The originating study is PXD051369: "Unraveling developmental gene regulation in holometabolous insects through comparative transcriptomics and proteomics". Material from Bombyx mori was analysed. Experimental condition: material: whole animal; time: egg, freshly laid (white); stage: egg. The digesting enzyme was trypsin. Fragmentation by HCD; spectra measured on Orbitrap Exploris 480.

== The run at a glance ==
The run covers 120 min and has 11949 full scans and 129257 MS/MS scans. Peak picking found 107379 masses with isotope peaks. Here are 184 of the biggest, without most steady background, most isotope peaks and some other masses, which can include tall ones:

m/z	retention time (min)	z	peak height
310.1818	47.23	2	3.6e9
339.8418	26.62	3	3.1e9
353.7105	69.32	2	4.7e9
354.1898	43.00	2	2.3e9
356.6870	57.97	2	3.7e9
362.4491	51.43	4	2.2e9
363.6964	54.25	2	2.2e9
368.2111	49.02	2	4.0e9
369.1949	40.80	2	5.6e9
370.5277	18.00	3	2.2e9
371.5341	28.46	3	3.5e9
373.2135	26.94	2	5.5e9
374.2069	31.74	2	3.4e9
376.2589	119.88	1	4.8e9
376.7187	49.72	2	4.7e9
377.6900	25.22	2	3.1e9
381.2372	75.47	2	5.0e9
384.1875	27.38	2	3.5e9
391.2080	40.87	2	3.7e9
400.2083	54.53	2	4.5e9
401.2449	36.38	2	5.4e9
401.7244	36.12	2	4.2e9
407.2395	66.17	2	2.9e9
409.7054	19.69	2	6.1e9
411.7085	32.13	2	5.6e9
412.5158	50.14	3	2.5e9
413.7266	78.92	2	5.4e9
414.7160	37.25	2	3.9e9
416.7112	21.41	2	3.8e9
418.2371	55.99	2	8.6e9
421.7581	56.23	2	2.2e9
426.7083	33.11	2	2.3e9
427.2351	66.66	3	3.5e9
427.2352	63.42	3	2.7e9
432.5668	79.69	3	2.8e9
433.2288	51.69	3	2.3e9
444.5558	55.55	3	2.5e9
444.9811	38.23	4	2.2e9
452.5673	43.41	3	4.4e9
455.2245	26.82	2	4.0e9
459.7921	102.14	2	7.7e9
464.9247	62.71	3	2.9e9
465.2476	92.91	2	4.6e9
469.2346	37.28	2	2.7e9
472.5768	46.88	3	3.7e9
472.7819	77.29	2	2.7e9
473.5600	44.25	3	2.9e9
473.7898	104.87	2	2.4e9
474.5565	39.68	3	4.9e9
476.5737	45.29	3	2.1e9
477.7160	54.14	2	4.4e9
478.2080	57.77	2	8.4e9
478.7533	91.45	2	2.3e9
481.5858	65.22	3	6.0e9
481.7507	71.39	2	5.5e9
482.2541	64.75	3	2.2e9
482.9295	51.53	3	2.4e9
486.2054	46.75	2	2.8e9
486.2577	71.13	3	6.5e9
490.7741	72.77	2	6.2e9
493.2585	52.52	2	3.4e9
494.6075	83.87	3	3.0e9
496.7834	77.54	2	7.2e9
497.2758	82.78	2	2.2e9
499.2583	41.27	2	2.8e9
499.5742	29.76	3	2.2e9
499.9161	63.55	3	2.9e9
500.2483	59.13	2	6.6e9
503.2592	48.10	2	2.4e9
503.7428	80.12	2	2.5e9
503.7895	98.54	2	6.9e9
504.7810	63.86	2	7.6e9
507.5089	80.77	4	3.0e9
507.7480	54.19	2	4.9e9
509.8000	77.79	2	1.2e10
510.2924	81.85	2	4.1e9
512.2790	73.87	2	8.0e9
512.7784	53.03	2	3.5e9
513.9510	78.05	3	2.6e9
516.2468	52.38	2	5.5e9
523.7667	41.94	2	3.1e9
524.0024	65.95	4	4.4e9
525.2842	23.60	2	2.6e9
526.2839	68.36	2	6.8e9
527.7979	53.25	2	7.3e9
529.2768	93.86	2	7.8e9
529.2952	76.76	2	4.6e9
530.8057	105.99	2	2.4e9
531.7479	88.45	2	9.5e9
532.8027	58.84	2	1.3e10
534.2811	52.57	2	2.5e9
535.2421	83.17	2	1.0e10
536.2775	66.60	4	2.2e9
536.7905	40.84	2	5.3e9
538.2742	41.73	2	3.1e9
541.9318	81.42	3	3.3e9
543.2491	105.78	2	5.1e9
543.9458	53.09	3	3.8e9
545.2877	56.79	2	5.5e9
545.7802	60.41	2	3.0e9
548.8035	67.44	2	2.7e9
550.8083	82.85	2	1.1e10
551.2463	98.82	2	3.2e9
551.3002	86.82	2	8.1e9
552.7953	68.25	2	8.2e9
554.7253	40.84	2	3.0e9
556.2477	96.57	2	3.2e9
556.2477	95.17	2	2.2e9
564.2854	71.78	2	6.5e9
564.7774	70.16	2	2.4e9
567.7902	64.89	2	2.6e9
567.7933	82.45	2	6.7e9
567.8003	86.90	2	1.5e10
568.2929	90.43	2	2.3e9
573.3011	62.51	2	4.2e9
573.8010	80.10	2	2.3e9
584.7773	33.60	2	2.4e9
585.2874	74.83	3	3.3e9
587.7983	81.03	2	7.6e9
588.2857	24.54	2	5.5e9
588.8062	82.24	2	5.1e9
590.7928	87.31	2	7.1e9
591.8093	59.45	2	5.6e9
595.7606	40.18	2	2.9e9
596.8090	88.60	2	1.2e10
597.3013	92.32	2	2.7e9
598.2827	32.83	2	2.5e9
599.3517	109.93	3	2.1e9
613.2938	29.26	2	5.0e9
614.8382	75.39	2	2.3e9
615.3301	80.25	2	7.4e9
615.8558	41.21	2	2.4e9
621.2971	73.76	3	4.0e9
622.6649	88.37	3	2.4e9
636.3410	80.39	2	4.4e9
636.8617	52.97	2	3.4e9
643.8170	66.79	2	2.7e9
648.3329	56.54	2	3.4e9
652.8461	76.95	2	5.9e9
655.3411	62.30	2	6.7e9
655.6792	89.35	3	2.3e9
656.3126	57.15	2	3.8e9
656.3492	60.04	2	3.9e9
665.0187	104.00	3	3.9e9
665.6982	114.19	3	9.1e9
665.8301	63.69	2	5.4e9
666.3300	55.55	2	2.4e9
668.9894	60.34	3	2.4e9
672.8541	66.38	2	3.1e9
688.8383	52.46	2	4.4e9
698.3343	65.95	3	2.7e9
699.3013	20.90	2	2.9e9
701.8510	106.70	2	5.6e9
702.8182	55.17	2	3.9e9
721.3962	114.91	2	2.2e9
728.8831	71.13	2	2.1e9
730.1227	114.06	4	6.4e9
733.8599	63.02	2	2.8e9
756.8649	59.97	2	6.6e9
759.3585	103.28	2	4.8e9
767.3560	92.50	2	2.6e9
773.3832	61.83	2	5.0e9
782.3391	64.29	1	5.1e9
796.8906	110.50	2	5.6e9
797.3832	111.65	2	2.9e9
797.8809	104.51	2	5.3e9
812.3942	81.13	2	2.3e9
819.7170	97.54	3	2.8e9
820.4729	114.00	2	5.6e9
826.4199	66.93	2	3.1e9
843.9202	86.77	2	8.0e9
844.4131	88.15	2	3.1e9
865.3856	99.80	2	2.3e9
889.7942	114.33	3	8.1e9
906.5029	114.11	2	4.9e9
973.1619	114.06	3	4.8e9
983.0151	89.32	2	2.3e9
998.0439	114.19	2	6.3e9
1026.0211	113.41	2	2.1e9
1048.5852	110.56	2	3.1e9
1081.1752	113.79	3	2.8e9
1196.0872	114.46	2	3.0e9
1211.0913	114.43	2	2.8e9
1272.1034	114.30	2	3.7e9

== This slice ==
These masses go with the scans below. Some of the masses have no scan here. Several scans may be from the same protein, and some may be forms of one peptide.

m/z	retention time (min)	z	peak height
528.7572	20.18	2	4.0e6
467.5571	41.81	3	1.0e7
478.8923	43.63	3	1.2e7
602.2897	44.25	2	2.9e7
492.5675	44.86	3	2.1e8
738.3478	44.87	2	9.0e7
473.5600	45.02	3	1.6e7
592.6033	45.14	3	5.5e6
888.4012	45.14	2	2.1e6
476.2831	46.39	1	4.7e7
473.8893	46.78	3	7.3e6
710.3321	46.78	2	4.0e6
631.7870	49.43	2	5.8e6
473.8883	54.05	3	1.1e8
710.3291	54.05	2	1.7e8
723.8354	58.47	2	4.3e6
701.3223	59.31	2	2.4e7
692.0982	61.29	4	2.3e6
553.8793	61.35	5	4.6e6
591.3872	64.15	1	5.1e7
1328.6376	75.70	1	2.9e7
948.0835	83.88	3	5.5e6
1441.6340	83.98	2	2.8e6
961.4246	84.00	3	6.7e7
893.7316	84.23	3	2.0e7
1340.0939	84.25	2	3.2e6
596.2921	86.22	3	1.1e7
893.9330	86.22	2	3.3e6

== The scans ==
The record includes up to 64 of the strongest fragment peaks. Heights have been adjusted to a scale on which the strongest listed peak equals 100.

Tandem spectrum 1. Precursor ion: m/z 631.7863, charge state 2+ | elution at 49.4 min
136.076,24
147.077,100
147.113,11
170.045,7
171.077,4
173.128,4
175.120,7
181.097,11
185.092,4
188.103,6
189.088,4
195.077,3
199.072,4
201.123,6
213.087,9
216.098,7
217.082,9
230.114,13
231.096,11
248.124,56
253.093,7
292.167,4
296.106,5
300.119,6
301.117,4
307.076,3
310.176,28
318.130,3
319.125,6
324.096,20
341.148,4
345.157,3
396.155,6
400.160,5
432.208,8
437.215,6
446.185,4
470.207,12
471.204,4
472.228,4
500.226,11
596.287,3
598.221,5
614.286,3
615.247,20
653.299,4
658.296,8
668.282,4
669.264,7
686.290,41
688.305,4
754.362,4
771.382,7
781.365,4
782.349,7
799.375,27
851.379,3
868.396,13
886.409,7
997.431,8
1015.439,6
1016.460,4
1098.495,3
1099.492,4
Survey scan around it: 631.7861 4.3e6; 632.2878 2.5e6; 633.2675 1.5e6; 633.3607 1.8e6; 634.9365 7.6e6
Ranking:
  NTFHDAISETQ, 0.99
Protein: Egg-specific protein (693022, Q17219)
Peak labels:
ion	m/z
y1	147.077
IS-CO internal	173.128
a2	188.103
SE-CO internal	189.088
b2-NH3	199.072
IS internal	201.123
b2	216.098
SE internal	217.082
y2-H2O	230.114
y2-NH3	231.096
y2	248.124
HD internal	253.093
SET-H2O internal	300.119
SET internal	318.130
b3-H2O	345.157
FHD internal	400.160
HDAI internal	437.215
y4-H2O	446.185
a4	472.228
b4	500.226
b5-NH3	598.221
b5	615.247
a6	658.296
b6-H2O	668.282
b6-NH3	669.264
b6	686.290
a7	771.382
b7-H2O	781.365
b7-NH3	782.349
b7	799.375
b8-H2O	868.396
b8	886.409
b9-H2O	997.431
b10-H2O	1098.495
b10-H2O isotope	1099.492

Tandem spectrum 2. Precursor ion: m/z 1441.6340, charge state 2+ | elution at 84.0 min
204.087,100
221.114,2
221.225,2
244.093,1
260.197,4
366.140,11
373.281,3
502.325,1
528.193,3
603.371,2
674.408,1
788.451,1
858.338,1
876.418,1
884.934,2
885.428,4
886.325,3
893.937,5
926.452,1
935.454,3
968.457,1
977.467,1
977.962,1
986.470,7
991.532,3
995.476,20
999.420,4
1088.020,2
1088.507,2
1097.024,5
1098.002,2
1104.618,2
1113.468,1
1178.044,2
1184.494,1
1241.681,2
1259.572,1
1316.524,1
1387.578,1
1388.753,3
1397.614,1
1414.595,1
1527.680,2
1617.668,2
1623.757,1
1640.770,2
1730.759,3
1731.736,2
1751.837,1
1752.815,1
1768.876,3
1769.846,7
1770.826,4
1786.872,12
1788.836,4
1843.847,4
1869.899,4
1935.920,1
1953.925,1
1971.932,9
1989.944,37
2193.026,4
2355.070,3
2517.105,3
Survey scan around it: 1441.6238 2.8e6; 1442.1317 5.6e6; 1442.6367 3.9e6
Ranking:
  ENNEDFHLN[Glycan:HexNAc3Hex3]ATELLK, 0.90
Protein: Egg-specific protein (693022, Q17219)
Peak labels:
ion	m/z
ox HexNAc	204.087
b2	244.093
y2	260.197
ox HexHexNAc	366.140
y3	373.281
y4	502.325
ox Hex2HexNAc	528.193
y5	603.371
y6	674.408
y7	788.451
a7	858.338
b7	886.325
Y0^2	893.937
Y1^2	995.476
b8	999.420
Y2^2	1097.024
b9	1113.468
Y3^2	1178.044
b10	1184.494
b12	1414.595
b13	1527.680
b14	1640.770
Y0	1786.872
Y1	1989.944
Y2	2193.026
Y3	2355.070
Y4	2517.105

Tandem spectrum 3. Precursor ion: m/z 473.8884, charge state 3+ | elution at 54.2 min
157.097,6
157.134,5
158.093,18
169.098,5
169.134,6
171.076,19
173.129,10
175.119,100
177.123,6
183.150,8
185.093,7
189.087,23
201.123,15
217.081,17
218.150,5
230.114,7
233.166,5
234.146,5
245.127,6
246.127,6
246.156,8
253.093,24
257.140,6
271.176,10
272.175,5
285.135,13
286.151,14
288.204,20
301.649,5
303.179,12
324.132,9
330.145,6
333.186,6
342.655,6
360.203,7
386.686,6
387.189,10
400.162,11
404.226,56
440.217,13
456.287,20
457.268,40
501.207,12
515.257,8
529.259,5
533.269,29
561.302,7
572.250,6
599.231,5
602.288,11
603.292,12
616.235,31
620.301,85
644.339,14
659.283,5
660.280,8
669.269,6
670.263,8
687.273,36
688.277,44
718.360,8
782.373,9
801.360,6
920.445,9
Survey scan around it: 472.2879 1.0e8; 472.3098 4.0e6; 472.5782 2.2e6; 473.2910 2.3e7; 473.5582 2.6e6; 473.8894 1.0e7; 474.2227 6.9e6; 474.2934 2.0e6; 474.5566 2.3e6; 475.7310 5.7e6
Ranking:
  N[Deamidated]TFHDAISETQR, 0.98
Protein: Egg-specific protein (693022, Q17219)
Peak labels:
ion	m/z
y1-NH3	158.093
IS-CO internal	173.129
y1	175.119
a2	189.087
IS internal	201.123
b2	217.081
TQ internal	230.114
HD internal	253.093
FH-CO internal	257.140
FH internal	285.135
y2-NH3	286.151
y5-H2O^2	301.649
y2	303.179
HDA internal	324.132
DAIS internal	387.189
FHD internal	400.162
y3	404.226
b4	501.207
y4-H2O	515.257
y4	533.269
y10^2	602.288
b5	616.235
y5	620.301
a6	659.283
b6-H2O	669.269
b6	687.273

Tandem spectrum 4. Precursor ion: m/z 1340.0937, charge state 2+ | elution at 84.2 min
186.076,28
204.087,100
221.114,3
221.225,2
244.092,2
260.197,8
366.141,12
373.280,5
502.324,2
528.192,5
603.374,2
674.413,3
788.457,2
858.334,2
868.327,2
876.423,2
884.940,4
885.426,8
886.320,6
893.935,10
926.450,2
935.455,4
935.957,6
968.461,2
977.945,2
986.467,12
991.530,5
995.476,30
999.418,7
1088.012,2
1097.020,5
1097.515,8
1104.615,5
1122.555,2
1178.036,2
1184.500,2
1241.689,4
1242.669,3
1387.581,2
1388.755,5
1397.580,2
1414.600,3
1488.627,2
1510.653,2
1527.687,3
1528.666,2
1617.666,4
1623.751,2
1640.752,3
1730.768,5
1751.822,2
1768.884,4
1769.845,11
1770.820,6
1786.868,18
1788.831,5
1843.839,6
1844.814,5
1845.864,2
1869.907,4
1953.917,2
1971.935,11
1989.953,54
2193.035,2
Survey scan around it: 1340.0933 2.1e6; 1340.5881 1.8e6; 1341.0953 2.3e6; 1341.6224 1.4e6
Ranking:
  ENNEDFHLN[Glycan:HexNAc2Hex3]ATELLK, 0.90
Protein: Egg-specific protein (693022, Q17219)
Peak labels:
ion	m/z
ox HexNAc-H2O	186.076
ox HexNAc	204.087
b2	244.092
y2	260.197
ox HexHexNAc	366.141
y3	373.280
y4	502.324
ox Hex2HexNAc	528.192
y5	603.374
y6	674.413
y7	788.457
a7	858.334
b7-H2O	868.327
b7	886.320
Y0^2	893.935
Y1^2	995.476
b8	999.418
Y2^2	1097.020
Y2^2 isotope	1097.515
Y3^2	1178.036
b10	1184.500
b12-NH3	1397.580
b12	1414.600
b13-NH3	1510.653
b13	1527.687
b14-NH3	1623.751
b14	1640.752
Y0	1786.868
Y1	1989.953
Y2	2193.035

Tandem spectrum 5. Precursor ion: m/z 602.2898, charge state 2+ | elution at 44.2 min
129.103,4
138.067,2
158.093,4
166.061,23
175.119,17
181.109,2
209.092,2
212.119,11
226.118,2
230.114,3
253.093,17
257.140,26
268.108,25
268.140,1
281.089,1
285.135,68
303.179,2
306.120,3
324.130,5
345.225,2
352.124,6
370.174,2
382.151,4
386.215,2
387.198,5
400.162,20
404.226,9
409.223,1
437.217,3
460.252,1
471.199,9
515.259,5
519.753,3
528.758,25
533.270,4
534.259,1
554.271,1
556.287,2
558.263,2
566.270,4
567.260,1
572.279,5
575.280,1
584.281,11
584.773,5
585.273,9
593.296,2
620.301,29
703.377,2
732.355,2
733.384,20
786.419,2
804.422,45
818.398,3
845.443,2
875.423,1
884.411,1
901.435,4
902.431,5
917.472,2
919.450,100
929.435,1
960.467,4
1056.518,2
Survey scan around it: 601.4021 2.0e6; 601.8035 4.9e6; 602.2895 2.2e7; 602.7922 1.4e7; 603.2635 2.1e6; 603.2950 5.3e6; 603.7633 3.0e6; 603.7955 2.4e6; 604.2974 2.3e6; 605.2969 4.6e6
Relative to scan 3, this peptide measures about 216.08 Da lighter. The peaks in common include scan 3's y1, y2, y3, y4 and y5. Moved by the same mass: that scan's b4 to 285.135 (b2 here), b5 to 400.162 (b3 here), b6 to 471.199 (b4 here).
Ranking:
  FHDAISETQR, 0.99
Protein: Egg-specific protein (693022, Q17219)
Peak labels:
ion	m/z
y1-NH3	158.093
y1	175.119
TQ internal	230.114
HD internal	253.093
a2	257.140
b2	285.135
y2	303.179
HDA internal	324.130
b3-H2O	382.151
y3-H2O	386.215
y3-NH3	387.198
b3	400.162
y3	404.226
HDAI internal	437.217
b4	471.199
y4-H2O	515.259
y9-H2O^2	519.753
y9^2	528.758
y4	533.270
a5	556.287
b5-H2O	566.270
b5	584.281
y5	620.301
y6	733.384
y7-H2O	786.419
y7	804.422
y8-H2O	901.435
y8-NH3	902.431
y8	919.450
y9	1056.518

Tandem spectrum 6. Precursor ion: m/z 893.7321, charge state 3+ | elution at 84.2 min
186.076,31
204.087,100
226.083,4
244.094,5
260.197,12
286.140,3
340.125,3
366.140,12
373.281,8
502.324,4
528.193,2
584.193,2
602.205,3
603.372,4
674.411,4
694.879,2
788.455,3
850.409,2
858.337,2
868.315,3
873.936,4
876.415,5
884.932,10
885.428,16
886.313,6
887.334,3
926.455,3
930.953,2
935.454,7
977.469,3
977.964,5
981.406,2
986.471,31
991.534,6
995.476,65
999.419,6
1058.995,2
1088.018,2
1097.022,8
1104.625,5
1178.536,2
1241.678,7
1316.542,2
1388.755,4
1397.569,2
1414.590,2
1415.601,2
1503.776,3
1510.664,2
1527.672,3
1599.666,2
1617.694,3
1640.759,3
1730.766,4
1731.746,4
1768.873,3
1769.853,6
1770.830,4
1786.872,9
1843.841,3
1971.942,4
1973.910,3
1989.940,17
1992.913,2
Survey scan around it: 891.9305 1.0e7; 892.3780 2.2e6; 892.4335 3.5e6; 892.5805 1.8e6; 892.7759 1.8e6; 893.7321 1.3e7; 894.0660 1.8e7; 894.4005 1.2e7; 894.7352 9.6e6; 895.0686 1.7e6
Ranking:
  ENNEDFHLN[Glycan:HexNAc2Hex3]ATELLK, 0.90
Protein: Egg-specific protein (693022, Q17219)
Peak labels:
ion	m/z
ox HexNAc-H2O	186.076
ox HexNAc	204.087
b2-H2O	226.083
b2	244.094
y2	260.197
b3-H2O	340.125
ox HexHexNAc	366.140
y3	373.281
y4	502.324
ox Hex2HexNAc	528.193
b5-H2O	584.193
b5	602.205
y5	603.372
y6	674.411
y7	788.455
b8-H2O	981.406
Y1^2	995.476
b8	999.419
Y2^2	1097.022
b12-NH3	1397.569
b12	1414.590
b12 isotope	1415.601
b13	1527.672
b14	1640.759
Y0	1786.872
Y1	1989.940

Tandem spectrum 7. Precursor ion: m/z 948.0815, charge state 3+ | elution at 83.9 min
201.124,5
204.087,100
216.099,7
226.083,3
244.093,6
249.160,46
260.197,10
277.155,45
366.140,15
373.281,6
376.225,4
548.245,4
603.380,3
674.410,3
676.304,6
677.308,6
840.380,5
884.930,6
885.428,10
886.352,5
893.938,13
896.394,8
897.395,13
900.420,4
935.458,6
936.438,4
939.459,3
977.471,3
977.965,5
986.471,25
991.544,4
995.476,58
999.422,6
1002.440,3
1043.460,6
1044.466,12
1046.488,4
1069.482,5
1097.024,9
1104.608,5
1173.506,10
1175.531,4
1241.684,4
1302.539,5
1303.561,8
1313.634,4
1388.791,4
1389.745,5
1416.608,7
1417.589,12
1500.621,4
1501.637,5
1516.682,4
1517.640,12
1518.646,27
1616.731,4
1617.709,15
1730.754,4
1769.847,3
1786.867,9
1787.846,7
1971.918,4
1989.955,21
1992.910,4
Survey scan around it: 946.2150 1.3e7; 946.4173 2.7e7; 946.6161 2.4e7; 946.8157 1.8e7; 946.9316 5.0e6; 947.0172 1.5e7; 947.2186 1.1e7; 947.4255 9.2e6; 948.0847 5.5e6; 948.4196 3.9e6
Ranking:
  ENNEDFHLN[Glycan:HexNAc2Hex4]ATELLK isolated at M+1, 0.90
Protein: Egg-specific protein (693022, Q17219)
Peak labels:
ion	m/z
ox HexNAc	204.087
a2	216.099
b2-H2O	226.083
b2	244.093
y2	260.197
ox HexHexNAc	366.140
y3	373.281
y5	603.380
y6	674.410
Y0^2	893.938
Y1^2	995.476
b8	999.422
Y2^2	1097.024
Y0	1786.867
Y1	1989.955

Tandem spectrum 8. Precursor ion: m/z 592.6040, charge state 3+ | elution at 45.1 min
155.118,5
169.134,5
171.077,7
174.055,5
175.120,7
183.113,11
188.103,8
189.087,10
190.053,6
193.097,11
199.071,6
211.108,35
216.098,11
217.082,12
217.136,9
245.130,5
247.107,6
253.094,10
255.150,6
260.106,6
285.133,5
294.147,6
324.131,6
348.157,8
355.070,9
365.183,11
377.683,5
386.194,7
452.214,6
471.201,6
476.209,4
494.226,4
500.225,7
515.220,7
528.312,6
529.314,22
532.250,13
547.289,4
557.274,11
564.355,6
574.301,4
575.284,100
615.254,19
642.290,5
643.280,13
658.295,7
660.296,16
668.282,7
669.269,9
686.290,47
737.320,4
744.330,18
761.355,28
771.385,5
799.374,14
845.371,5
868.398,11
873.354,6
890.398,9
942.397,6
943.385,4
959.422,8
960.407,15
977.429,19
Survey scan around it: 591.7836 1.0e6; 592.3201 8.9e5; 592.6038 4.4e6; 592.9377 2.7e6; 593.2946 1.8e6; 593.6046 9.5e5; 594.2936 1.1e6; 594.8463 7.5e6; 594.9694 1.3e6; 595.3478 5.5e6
Against scan 1, the neutral mass is about 513.23 Da heavier. The peaks in common include that scan's b2, b4, b5, b6 and b7. Moved by the same mass: that scan's y2 to 761.355 (y6 here).
Ranking:
  NTFHDAISETQRENN, 0.99
Protein: Egg-specific protein (693022, Q17219)
Peak labels:
ion	m/z
a2	188.103
SE-CO internal	189.087
b2-NH3	199.071
b2	216.098
SE internal	217.082
y2	247.107
HD internal	253.094
FH internal	285.133
HDA internal	324.131
FHDA internal	471.201
b4	500.225
y4-NH3	515.220
y4	532.250
b5	615.254
y5-H2O	642.290
y5-NH3	643.280
a6	658.295
b6-H2O	668.282
b6-NH3	669.269
b6	686.290
y6-NH3	744.330
y6	761.355
a7	771.385
b7	799.374
b8-H2O	868.398
y7	890.398
y8-H2O	959.422
y8-NH3	960.407
y8	977.429

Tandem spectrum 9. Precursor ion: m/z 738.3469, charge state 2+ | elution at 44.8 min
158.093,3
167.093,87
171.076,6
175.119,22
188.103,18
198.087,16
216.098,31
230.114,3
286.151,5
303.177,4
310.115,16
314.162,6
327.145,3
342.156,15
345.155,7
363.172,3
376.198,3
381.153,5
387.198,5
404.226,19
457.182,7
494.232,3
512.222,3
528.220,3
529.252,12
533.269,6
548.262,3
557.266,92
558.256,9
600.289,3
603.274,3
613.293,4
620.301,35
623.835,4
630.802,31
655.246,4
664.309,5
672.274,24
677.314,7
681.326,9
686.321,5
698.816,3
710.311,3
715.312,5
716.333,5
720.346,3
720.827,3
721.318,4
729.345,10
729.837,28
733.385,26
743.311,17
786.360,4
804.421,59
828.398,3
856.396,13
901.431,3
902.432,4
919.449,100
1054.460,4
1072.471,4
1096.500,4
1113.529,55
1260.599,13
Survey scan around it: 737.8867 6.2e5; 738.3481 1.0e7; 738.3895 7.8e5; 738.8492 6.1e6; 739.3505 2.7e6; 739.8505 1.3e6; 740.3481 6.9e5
Compared with scan 3, the neutral mass is about 56.04 Da heavier. Recurring here: that scan's y1, y2, y3, y4 and y5. Shifted by that mass: scan 3's b5 to 672.274, b6 to 743.311.
Ranking:
  NTFH[Carbamidomethyl]DAISETQR, 0.90
Protein: Egg-specific protein (693022, Q17219)
Peak labels:
ion	m/z
y1-NH3	158.093
y1	175.119
a2	188.103
b2-H2O	198.087
b2	216.098
TQ internal	230.114
y2-NH3	286.151
y2	303.177
H[Carbamidomethyl]D internal	310.115
FH[Carbamidomethyl]-CO internal	314.162
FH[Carbamidomethyl] internal	342.156
b3-H2O	345.155
H[Carbamidomethyl]DA internal	381.153
y3-NH3	387.198
y3	404.226
FH[Carbamidomethyl]D internal	457.182
FH[Carbamidomethyl]DA internal	528.220
y4	533.269
y9-H2O^2	548.262
y9^2	557.266
y5-NH3	603.274
y5	620.301
y10^2	630.802
b5-NH3	655.246
b5	672.274
y11^2	681.326
a6	715.312
prec-H2O^2	729.345
prec-NH3^2	729.837
y6	733.385
b6	743.311
y7	804.421
a7	828.398
b7	856.396
y8-H2O	901.431
y8-H2O isotope	902.432
y8	919.449
b9-H2O	1054.460
b9	1072.471
y9-NH3	1096.500
y9	1113.529
y10	1260.599

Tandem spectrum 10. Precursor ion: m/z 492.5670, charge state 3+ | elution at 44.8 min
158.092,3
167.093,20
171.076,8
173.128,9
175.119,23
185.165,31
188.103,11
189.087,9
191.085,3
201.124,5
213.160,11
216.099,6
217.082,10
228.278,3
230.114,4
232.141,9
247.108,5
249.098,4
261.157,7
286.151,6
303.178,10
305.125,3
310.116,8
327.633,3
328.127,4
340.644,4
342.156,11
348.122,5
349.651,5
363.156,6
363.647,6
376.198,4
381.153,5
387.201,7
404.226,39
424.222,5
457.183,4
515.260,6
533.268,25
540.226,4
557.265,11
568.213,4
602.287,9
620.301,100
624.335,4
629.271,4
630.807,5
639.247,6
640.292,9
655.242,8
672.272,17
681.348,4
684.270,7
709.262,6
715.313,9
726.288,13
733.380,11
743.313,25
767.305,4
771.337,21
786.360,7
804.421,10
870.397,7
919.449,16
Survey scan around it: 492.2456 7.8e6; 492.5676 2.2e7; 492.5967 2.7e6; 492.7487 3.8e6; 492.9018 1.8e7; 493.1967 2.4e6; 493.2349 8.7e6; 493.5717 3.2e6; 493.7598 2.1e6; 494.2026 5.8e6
The same neutral mass as scan 9, at another charge and at about the same time. Recurring here: that scan's y3, y4, y5, y6, y7, y8, y9^2 and y10^2.
Ranking:
  NTFH[Carbamidomethyl]DAISETQR, 0.75
Protein: Egg-specific protein (693022, Q17219), if the peptide is right
Peak labels:
ion	m/z
y1-NH3	158.092
IS-CO internal	173.128
y1	175.119
a2	188.103
SE-CO internal	189.087
IS internal	201.124
b2	216.099
SE internal	217.082
TQ internal	230.114
y2-NH3	286.151
y2	303.178
H[Carbamidomethyl]D internal	310.116
b5-H2O^2	327.633
b5-NH3^2	328.127
FH[Carbamidomethyl] internal	342.156
b6-H2O^2	363.156
b6-NH3^2	363.647
H[Carbamidomethyl]DA internal	381.153
y3-NH3	387.201
y3	404.226
FH[Carbamidomethyl]D internal	457.183
y4-H2O	515.260
y4	533.268
b4-NH3	540.226
y9^2	557.265
y5-H2O	602.287
y5	620.301
y10^2	630.807
b5-NH3	655.242
b5	672.272
a6	715.313
b6-NH3	726.288
y6	733.380
b6	743.313
y7	804.421
y8	919.449

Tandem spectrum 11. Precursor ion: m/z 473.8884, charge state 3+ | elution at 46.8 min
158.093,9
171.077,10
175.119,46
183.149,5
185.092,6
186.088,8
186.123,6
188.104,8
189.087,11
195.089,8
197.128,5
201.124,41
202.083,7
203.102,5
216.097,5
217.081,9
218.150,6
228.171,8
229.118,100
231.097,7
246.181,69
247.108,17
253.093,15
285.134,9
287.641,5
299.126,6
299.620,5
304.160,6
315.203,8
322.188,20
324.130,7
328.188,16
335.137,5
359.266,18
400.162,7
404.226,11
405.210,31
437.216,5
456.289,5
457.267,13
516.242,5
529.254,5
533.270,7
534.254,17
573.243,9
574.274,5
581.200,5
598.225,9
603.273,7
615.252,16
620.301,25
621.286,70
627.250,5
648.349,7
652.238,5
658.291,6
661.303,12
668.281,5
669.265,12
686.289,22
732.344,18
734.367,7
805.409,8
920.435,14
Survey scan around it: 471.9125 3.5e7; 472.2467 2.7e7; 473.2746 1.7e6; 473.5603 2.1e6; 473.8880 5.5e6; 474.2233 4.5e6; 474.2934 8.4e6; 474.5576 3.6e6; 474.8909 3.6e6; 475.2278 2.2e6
Against scan 9, the neutral mass is about 56.04 Da lighter. The peaks in common include scan 9's b2 and y1. Moved by the same mass, divided by the ion's charge: that scan's y9^2 to 529.254.
Ranking:
  NTFHDAISETQ[Deamidated]R, 0.99
Protein: Egg-specific protein (693022, Q17219)
Peak labels:
ion	m/z
y1-NH3	158.093
y1	175.119
a2	188.104
b2	216.097
b5-H2O^2	299.126
b5-NH3^2	299.620
y2	304.160
HDA internal	324.130
b6-NH3^2	335.137
FHD internal	400.162
y3	405.210
HDAI internal	437.216
y4-H2O	516.242
y9^2	529.254
y4	534.254
b5-NH3	598.225
y5-H2O	603.273
b5	615.252
y5	621.286
a6	658.291
b6-H2O	668.281
b6-NH3	669.265
b6	686.289
y6	734.367
y7	805.409
y8	920.435

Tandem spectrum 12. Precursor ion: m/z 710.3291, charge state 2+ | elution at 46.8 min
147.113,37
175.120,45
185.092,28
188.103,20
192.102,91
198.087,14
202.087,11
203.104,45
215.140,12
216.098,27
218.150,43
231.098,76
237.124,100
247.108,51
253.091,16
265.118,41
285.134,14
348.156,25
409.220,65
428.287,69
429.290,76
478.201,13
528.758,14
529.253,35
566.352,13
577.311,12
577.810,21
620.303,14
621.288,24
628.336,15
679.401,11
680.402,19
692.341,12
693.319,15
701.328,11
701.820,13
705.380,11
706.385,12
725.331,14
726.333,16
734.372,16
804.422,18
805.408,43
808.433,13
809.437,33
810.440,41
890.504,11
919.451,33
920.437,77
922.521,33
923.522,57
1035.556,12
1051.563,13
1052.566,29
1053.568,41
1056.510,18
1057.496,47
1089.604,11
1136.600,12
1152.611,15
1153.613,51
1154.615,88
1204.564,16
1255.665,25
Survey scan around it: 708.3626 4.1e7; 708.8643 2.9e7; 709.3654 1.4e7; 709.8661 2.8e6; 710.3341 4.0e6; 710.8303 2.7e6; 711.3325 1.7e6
Same neutral mass as scan 11, at another charge and at about the same time. Recurring here: that scan's b2, y1, y5, y6, y7, y8 and y9^2.
Ranking:
  NTFHDAISETQ[Deamidated]R, 0.95
Protein: Egg-specific protein (693022, Q17219)
Peak labels:
ion	m/z
y1	175.120
a2	188.103
b2-H2O	198.087
b2	216.098
y9^2	529.253
y5	621.288
prec-H2O^2	701.328
prec-NH3^2	701.820
y6	734.372
y7	805.408
y8	920.437
y9	1057.496
y10	1204.564

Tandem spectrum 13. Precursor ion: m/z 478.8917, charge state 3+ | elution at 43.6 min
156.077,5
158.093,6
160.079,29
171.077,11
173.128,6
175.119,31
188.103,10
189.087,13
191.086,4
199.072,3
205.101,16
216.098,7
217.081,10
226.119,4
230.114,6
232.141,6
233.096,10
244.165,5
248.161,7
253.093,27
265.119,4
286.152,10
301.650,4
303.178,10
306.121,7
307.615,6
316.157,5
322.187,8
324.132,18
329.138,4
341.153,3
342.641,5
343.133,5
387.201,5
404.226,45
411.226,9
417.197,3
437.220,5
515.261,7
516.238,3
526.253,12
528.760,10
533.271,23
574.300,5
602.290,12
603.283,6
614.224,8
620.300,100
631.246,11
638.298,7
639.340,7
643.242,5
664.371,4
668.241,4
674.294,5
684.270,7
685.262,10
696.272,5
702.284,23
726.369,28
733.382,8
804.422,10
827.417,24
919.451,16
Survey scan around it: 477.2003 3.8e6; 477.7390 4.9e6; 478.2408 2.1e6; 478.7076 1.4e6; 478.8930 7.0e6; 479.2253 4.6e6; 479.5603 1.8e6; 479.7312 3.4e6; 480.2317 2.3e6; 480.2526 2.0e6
Against scan 9, this peptide measures about 41.03 Da lighter. The peaks in common include scan 9's y1, y2, y3, y4, y5, y6, y7 and y8. Moved by the same mass: scan 9's b5 to 631.246, b6 to 702.284.
Ranking:
  NTFH[Oxidation]DAISETQR, 0.60
Protein: Egg-specific protein (693022, Q17219), if the peptide is right
Peak labels:
ion	m/z
y1-NH3	158.093
y1	175.119
a2	188.103
SE-CO internal	189.087
b2-NH3	199.072
b2	216.098
SE internal	217.081
TQ internal	230.114
y2-NH3	286.152
y5-H2O^2	301.650
y2	303.178
b5-NH3^2	307.615
b6-H2O^2	342.641
b6-NH3^2	343.133
y3-NH3	387.201
y3	404.226
y4-H2O	515.261
y4-NH3	516.238
y4	533.271
y5-H2O	602.290
b5-NH3	614.224
y5	620.300
b5	631.246
a6	674.294
b6-H2O	684.270
b6-NH3	685.262
b6	702.284
y6	733.382
y7	804.422
y8	919.451

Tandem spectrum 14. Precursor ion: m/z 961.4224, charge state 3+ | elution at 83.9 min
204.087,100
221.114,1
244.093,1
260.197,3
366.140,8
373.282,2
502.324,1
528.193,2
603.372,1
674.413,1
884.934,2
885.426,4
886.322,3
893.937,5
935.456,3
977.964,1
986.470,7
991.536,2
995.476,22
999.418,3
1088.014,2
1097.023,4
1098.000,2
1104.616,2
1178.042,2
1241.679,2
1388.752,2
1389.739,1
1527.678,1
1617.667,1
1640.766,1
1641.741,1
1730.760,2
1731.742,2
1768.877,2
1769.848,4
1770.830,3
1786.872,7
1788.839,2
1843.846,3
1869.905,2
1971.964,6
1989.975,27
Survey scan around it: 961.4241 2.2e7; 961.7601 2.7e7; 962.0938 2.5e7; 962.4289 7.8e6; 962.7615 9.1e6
Ranking:
  ENNEDFHLN[Glycan:HexNAc3Hex3]ATELLK, 0.90
Protein: Egg-specific protein (693022, Q17219)
Peak labels:
ion	m/z
ox HexNAc	204.087
b2	244.093
y2	260.197
ox HexHexNAc	366.140
y3	373.282
y4	502.324
ox Hex2HexNAc	528.193
y5	603.372
y6	674.413
Y0^2	893.937
Y1^2	995.476
b8	999.418
Y2^2	1097.023
Y3^2	1178.042
b13	1527.678
b14	1640.766
Y0	1786.872

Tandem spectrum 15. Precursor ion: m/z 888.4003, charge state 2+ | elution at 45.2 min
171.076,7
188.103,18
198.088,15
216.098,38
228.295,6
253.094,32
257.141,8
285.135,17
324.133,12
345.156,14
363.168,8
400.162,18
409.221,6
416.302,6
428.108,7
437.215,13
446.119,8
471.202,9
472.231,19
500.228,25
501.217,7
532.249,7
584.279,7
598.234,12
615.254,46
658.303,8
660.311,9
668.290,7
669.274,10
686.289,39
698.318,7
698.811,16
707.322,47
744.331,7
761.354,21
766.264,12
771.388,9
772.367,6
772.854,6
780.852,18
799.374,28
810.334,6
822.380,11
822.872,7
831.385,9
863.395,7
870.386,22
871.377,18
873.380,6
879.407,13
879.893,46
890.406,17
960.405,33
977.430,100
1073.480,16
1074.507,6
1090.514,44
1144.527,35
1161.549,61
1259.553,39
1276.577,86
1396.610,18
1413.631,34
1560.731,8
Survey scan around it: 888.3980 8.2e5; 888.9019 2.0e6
Same neutral mass as scan 8, at another charge and at about the same time. The peaks in common include scan 8's b4, b5, b6, b7, y4, y6, y7 and y8.
Ranking:
  NTFHDAISETQRENN, 0.99
Protein: Egg-specific protein (693022, Q17219)
Peak labels:
ion	m/z
a2	188.103
b2-H2O	198.088
b2	216.098
HD internal	253.094
FH-CO internal	257.141
FH internal	285.135
HDA internal	324.133
b3-H2O	345.156
b3	363.168
FHD internal	400.162
HDAI internal	437.215
FHDA internal	471.202
a4	472.231
b4	500.228
y4	532.249
b5-NH3	598.234
b5	615.254
y5	660.311
b6-NH3	669.274
b6	686.289
y12-H2O^2	698.318
y12-NH3^2	698.811
y12^2	707.322
y6-NH3	744.331
y6	761.354
y13^2	780.852
b7	799.374
b14^2	822.380
y14-NH3^2	822.872
y14^2	831.385
y7-NH3	873.380
prec-H2O^2	879.407
prec-NH3^2	879.893
y7	890.406
y8-NH3	960.405
y8	977.430
y9-NH3	1073.480
y9	1090.514
y10-NH3	1144.527
y10	1161.549
y11-NH3	1259.553
y11	1276.577
y12-NH3	1396.610
y12	1413.631

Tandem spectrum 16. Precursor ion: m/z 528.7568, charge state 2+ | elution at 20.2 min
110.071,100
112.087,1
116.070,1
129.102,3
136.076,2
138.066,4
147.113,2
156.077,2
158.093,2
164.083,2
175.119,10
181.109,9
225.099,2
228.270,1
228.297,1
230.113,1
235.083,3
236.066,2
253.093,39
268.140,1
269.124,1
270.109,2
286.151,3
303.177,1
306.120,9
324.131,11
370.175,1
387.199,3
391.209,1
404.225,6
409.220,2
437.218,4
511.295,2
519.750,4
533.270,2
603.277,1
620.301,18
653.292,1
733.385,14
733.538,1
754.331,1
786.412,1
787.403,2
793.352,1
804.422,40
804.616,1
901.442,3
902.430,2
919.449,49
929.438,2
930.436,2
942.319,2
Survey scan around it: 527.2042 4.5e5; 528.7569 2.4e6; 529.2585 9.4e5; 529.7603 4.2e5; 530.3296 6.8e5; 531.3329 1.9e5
Compared with scan 5, this peptide measures about 147.07 Da lighter. The peaks in common include that scan's y1, y2, y3, y4, y5, y6, y7 and y8. Shifted by that mass: scan 5's b3 to 253.093 (b2 here), b4 to 324.131 (b3 here), b5 to 437.218 (b4 here).
Ranking:
  HDAISETQR, 0.99
Protein: Egg-specific protein (693022, Q17219)
Peak labels:
ion	m/z
immonium H	110.071
immonium R-NH3	112.087
y1-NH3	158.093
y1	175.119
a2	225.099
TQ internal	230.113
b2-H2O	235.083
b2	253.093
y2-NH3	286.151
y2	303.177
b3-H2O	306.120
b3	324.131
y3-NH3	387.199
y3	404.225
a4	409.220
b4	437.218
prec-H2O^2	519.750
y4	533.270
y5-NH3	603.277
y5	620.301
b6	653.292
y6	733.385
b7	754.331
y7-H2O	786.412
y7	804.422
y8-H2O	901.442
y8-NH3	902.430
y8	919.449

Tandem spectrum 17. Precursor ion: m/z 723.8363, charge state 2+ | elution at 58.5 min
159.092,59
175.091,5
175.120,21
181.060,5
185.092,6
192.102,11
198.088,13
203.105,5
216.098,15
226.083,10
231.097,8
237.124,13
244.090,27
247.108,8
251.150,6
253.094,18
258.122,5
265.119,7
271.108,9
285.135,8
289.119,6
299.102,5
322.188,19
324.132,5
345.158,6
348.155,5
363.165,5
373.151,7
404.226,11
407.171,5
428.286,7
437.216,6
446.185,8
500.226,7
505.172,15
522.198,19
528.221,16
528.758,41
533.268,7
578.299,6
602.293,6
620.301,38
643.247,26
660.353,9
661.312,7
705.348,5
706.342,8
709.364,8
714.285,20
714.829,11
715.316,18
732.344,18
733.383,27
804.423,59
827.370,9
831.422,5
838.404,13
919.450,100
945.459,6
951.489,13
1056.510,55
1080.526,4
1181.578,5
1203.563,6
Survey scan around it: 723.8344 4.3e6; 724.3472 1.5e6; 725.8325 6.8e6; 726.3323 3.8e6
Compared with scan 9, this peptide measures about 29.02 Da lighter. Shared peaks include scan 9's y1, y3, y4, y5, y6, y7 and y8. Shifted by that mass: that scan's b5 to 643.247, b6 to 714.285, b7 to 827.370.
Ranking:
  [Formyl]-NTFHDAISETQR, 0.65
  NT[Formyl]FHDAISETQR, 0.20
Protein: Egg-specific protein (693022, Q17219)
Peak labels (top candidate):
ion	m/z
y1	175.120
ET-CO internal	203.105
a2	216.098
b2-H2O	226.083
ET internal	231.097
b2	244.090
HD internal	253.094
FH internal	285.135
HDA internal	324.132
a3	363.165
b3-H2O	373.151
y3	404.226
HDAI internal	437.216
SETQ internal	446.185
a4	500.226
b4	528.221
y9^2	528.758
y4	533.268
y10^2	602.293
y5	620.301
b5	643.247
b6	714.285
prec-H2O^2	714.829
prec-NH3^2	715.316
y6	733.383
y7	804.423
b7	827.370
y8	919.450
y9	1056.510

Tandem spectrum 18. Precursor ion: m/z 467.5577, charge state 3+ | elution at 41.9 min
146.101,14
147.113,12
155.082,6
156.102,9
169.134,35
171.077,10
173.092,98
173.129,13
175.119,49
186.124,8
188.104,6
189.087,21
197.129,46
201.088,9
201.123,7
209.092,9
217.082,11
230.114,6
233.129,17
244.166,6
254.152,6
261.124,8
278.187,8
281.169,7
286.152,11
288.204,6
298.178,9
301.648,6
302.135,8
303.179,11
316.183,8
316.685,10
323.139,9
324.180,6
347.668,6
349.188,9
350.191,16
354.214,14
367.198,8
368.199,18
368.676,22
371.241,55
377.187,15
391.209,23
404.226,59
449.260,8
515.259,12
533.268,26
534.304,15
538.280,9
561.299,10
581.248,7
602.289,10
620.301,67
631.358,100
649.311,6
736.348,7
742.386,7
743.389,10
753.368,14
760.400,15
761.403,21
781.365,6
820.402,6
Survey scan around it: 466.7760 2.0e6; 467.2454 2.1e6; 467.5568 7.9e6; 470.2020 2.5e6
Against scan 9, the neutral mass is about 75.03 Da lighter. The peaks in common include scan 9's y1, y2, y3, y4 and y5. Shifted by that mass: scan 9's b7 to 781.365.
Ranking:
  NTFHD[Dehydrated]AISETQR, 0.55
  NT[Dehydrated]FHDAISETQR, 0.30
Protein: Egg-specific protein (693022, Q17219)
Peak labels (top candidate):
ion	m/z
y1	175.119
a2	188.104
y2-NH3	286.152
y5-H2O^2	301.648
y2	303.179
y6^2	367.198
y3	404.226
y4-H2O	515.259
y4	533.268
y5-H2O	602.289
y5	620.301
a7	753.368
b7	781.365

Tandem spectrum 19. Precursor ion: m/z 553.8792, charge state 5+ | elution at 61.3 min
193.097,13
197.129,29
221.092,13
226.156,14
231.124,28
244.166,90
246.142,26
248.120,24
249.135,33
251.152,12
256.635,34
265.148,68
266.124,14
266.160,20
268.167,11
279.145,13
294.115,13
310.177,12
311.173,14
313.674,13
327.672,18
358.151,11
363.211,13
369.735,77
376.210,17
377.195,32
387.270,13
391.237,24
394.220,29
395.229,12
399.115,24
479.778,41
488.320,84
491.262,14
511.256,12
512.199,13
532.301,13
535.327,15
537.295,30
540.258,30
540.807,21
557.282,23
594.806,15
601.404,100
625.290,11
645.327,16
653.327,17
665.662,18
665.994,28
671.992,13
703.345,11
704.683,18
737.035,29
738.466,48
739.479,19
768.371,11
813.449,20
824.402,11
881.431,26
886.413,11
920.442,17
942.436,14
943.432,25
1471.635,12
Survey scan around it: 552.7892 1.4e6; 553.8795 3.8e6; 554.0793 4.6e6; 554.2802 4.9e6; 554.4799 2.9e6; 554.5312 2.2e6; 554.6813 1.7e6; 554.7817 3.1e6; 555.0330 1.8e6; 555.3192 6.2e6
Ranking:
  KHQYPVEEH[Carbamidomethyl]TVATDDGYHLTVLR, 0.60
  KHQYPVEE[Carbamidomethyl]HTVATDDGYHLTVLR, 0.05
  KHQYPVE[Carbamidomethyl]EHTVATDDGYHLTVLR, 0.05
Protein: Egg-specific protein (693022, Q17219), if the peptide is right
Peak labels (top candidate):
ion	m/z
GY-CO internal	193.097
PV internal	197.129
GY internal	221.092
b2-NH3	249.135
HL internal	251.152
HQ internal	266.124
b2	266.160
b4^2	279.145
b5^2	327.672
GYH internal	358.151
y6^2	369.735
b3-H2O	376.210
b3-NH3	377.195
y3	387.270
b3	394.220
y8^2	479.778
y4	488.320
y9^2	537.295
b4-NH3	540.258
b4	557.282
y10^2	594.806
y5	601.404
y11^2	645.327
b11^2	703.345
y18^3	704.683
y19^3	737.035
y6	738.466

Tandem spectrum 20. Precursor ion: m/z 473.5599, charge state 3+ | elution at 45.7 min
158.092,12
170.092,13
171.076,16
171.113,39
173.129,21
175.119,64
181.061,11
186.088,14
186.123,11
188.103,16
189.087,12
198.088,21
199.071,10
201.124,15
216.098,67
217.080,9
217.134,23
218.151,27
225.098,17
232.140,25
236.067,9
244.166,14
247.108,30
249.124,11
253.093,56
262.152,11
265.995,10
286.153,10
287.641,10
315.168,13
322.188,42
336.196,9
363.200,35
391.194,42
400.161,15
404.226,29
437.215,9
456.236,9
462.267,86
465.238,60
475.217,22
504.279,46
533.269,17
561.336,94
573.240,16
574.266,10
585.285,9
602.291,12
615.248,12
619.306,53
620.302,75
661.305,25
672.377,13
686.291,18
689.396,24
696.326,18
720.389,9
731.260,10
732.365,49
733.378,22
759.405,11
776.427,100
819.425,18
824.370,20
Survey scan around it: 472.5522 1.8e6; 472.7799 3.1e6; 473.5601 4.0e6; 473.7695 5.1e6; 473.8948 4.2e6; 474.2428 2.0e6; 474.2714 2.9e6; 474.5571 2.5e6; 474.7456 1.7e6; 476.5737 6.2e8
Against scan 9, this peptide measures about 57.02 Da lighter. Shared peaks include that scan's b2, y1, y3, y4, y5 and y6. Moved by the same mass, divided by the ion's charge: scan 9's b5 to 615.248, b6 to 686.291, y10^2 to 602.291.
Ranking:
  NTFHDAISETQR, 0.99
Protein: Egg-specific protein (693022, Q17219)
Peak labels:
ion	m/z
y1-NH3	158.092
y1	175.119
a2	188.103
b2-H2O	198.088
b2-NH3	199.071
b2	216.098
y2-NH3	286.153
FHD internal	400.161
y3	404.226
HDAI internal	437.215
y4	533.269
y10^2	602.291
b5	615.248
y5	620.302
b6	686.291
y6	733.378
Likely co-fragmented peptide: GISQVVTSR/2 at m/z 473.77, with b2 171.113, y2 262.152, y3 363.200, y4 462.267, y5 561.336, y6 689.396, y7 776.427

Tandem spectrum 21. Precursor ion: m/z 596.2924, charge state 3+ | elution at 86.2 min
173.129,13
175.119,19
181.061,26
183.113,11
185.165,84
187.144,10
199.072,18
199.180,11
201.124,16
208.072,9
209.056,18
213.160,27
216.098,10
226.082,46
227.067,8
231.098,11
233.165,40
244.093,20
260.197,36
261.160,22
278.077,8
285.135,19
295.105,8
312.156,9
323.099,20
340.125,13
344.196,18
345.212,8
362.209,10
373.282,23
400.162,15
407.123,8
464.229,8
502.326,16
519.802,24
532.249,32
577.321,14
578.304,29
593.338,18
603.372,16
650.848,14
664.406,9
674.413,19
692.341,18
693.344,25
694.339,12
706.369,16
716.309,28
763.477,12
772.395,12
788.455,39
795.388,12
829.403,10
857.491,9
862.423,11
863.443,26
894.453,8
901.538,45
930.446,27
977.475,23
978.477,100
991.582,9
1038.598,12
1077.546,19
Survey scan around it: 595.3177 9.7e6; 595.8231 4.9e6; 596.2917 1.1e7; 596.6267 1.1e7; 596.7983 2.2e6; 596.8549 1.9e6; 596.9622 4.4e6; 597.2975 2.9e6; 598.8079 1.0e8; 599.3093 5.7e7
Ranking:
  ENNEDFHLNATELLK, 0.99
Protein: Egg-specific protein (693022, Q17219)
Peak labels:
ion	m/z
y3^2	187.144
a2	216.098
b2-H2O	226.082
b2-NH3	227.067
b2	244.093
y2	260.197
b3-H2O	340.125
y3	373.282
DFH internal	400.162
y4	502.326
y9^2	519.802
y10^2	593.338
y5	603.372
y11^2	650.848
y6	674.413
y12-H2O^2	706.369
y13^2	772.395
y7	788.455
y14^2	829.403
y8	901.538
y9	1038.598

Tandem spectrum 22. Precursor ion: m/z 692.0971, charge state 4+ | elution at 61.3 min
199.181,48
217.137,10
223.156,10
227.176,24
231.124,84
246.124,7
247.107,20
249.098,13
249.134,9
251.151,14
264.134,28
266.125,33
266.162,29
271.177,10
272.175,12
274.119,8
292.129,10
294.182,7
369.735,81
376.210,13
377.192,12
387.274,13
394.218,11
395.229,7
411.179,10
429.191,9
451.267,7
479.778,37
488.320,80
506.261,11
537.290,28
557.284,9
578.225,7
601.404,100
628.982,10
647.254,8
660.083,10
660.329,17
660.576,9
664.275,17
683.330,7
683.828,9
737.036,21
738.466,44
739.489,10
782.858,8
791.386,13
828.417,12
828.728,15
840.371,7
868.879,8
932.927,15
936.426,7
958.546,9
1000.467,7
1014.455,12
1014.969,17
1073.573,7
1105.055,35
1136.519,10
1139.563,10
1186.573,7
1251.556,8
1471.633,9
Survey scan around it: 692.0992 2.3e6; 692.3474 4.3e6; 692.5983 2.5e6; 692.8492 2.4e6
Ranking:
  KHQYPVEEH[Carbamidomethyl]TVATDDGYHLTVLR, 0.30
Protein: Egg-specific protein (693022, Q17219), if the peptide is right
Peak labels:
ion	m/z
HL-CO internal	223.156
b2-NH3	249.134
HL internal	251.151
QY-CO internal	264.134
HQ internal	266.125
b2	266.162
y2-NH3	271.177
QY internal	292.129
y6^2	369.735
b3-H2O	376.210
b3-NH3	377.192
y3	387.274
b3	394.218
HQY internal	429.191
y7^2	451.267
y8^2	479.778
y4	488.320
y9^2	537.290
b4	557.284
y5	601.404
y19^3	737.036
y6	738.466
y20^3	791.386
b16^2	932.927
y8	958.546
b17^2	1014.455
y9	1073.573
y19^2	1105.055
y20^2	1186.573

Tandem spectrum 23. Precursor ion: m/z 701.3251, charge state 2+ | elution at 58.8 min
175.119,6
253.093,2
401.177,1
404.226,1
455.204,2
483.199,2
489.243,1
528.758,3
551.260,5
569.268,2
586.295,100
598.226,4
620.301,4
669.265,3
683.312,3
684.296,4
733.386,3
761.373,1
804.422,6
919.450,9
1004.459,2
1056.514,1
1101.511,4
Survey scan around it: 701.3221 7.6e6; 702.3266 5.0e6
Compared with scan 20, the neutral mass is about 17.02 Da lighter. Shared peaks include scan 20's y1, y3, y5 and y6. Shifted by that mass: scan 20's b5 to 598.226, b6 to 669.265.
Ranking:
  N[Ammonia-loss]TFHDAISETQR, 0.70
Protein: Egg-specific protein (693022, Q17219), if the peptide is right
Peak labels:
ion	m/z
y1	175.119
y3	404.226
a4	455.204
b4	483.199
y9^2	528.758
b5	598.226
y5	620.301
b6	669.265
y6	733.386
y7	804.422
y8	919.450
y9	1056.514

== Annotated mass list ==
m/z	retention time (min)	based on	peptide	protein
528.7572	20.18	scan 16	HDAISETQR	Egg-specific protein (Q17219)
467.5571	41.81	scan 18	NTFHD[Dehydrated]AISETQR (site uncertain)	Egg-specific protein (Q17219)
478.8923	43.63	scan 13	NTFH[Oxidation]DAISETQR (uncertain)	Egg-specific protein (Q17219), if the peptide is right
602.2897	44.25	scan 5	FHDAISETQR	Egg-specific protein (Q17219)
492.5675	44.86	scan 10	NTFH[Carbamidomethyl]DAISETQR (uncertain)	Egg-specific protein (Q17219), if the peptide is right
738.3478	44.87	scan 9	NTFH[Carbamidomethyl]DAISETQR	Egg-specific protein (Q17219)
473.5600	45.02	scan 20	NTFHDAISETQR	Egg-specific protein (Q17219)
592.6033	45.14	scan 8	NTFHDAISETQRENN	Egg-specific protein (Q17219)
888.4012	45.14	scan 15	NTFHDAISETQRENN	Egg-specific protein (Q17219)
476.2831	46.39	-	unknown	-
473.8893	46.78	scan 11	NTFHDAISETQ[Deamidated]R	Egg-specific protein (Q17219)
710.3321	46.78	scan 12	NTFHDAISETQ[Deamidated]R	Egg-specific protein (Q17219)
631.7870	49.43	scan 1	NTFHDAISETQ	Egg-specific protein (Q17219)
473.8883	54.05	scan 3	N[Deamidated]TFHDAISETQR	Egg-specific protein (Q17219)
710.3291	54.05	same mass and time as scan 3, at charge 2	N[Deamidated]TFHDAISETQR	Egg-specific protein (Q17219)
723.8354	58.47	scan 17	[Formyl]-NTFHDAISETQR (site uncertain)	Egg-specific protein (Q17219)
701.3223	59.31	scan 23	N[Ammonia-loss]TFHDAISETQR (uncertain)	Egg-specific protein (Q17219), if the peptide is right
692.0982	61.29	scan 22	KHQYPVEEH[Carbamidomethyl]TVATDDGYHLTVLR (only a guess)	Egg-specific protein (Q17219), if the peptide is right
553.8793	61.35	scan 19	KHQYPVEEH[Carbamidomethyl]TVATDDGYHLTVLR (uncertain)	Egg-specific protein (Q17219), if the peptide is right
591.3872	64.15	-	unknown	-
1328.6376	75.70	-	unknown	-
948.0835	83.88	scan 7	ENNEDFHLN[Glycan:HexNAc2Hex4]ATELLK isolated at M+1	Egg-specific protein (Q17219)
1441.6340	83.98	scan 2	ENNEDFHLN[Glycan:HexNAc3Hex3]ATELLK	Egg-specific protein (Q17219)
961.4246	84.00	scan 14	ENNEDFHLN[Glycan:HexNAc3Hex3]ATELLK	Egg-specific protein (Q17219)
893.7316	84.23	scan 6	ENNEDFHLN[Glycan:HexNAc2Hex3]ATELLK	Egg-specific protein (Q17219)
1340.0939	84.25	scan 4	ENNEDFHLN[Glycan:HexNAc2Hex3]ATELLK	Egg-specific protein (Q17219)
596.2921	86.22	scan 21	ENNEDFHLNATELLK	Egg-specific protein (Q17219)
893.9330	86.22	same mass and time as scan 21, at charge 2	ENNEDFHLNATELLK	Egg-specific protein (Q17219)

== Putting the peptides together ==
- Scans 1, 2, 3, 4, 5, 6, 7, 8, 9, 11, 12, 14, 15, 16, 17, 18, 20 and 21: 6 peptides of Egg-specific protein (693022, Q17219). These scans cover residues 171-197 of its 559 residues. Scans 10, 13, 19, 22 and 23 may belong here too.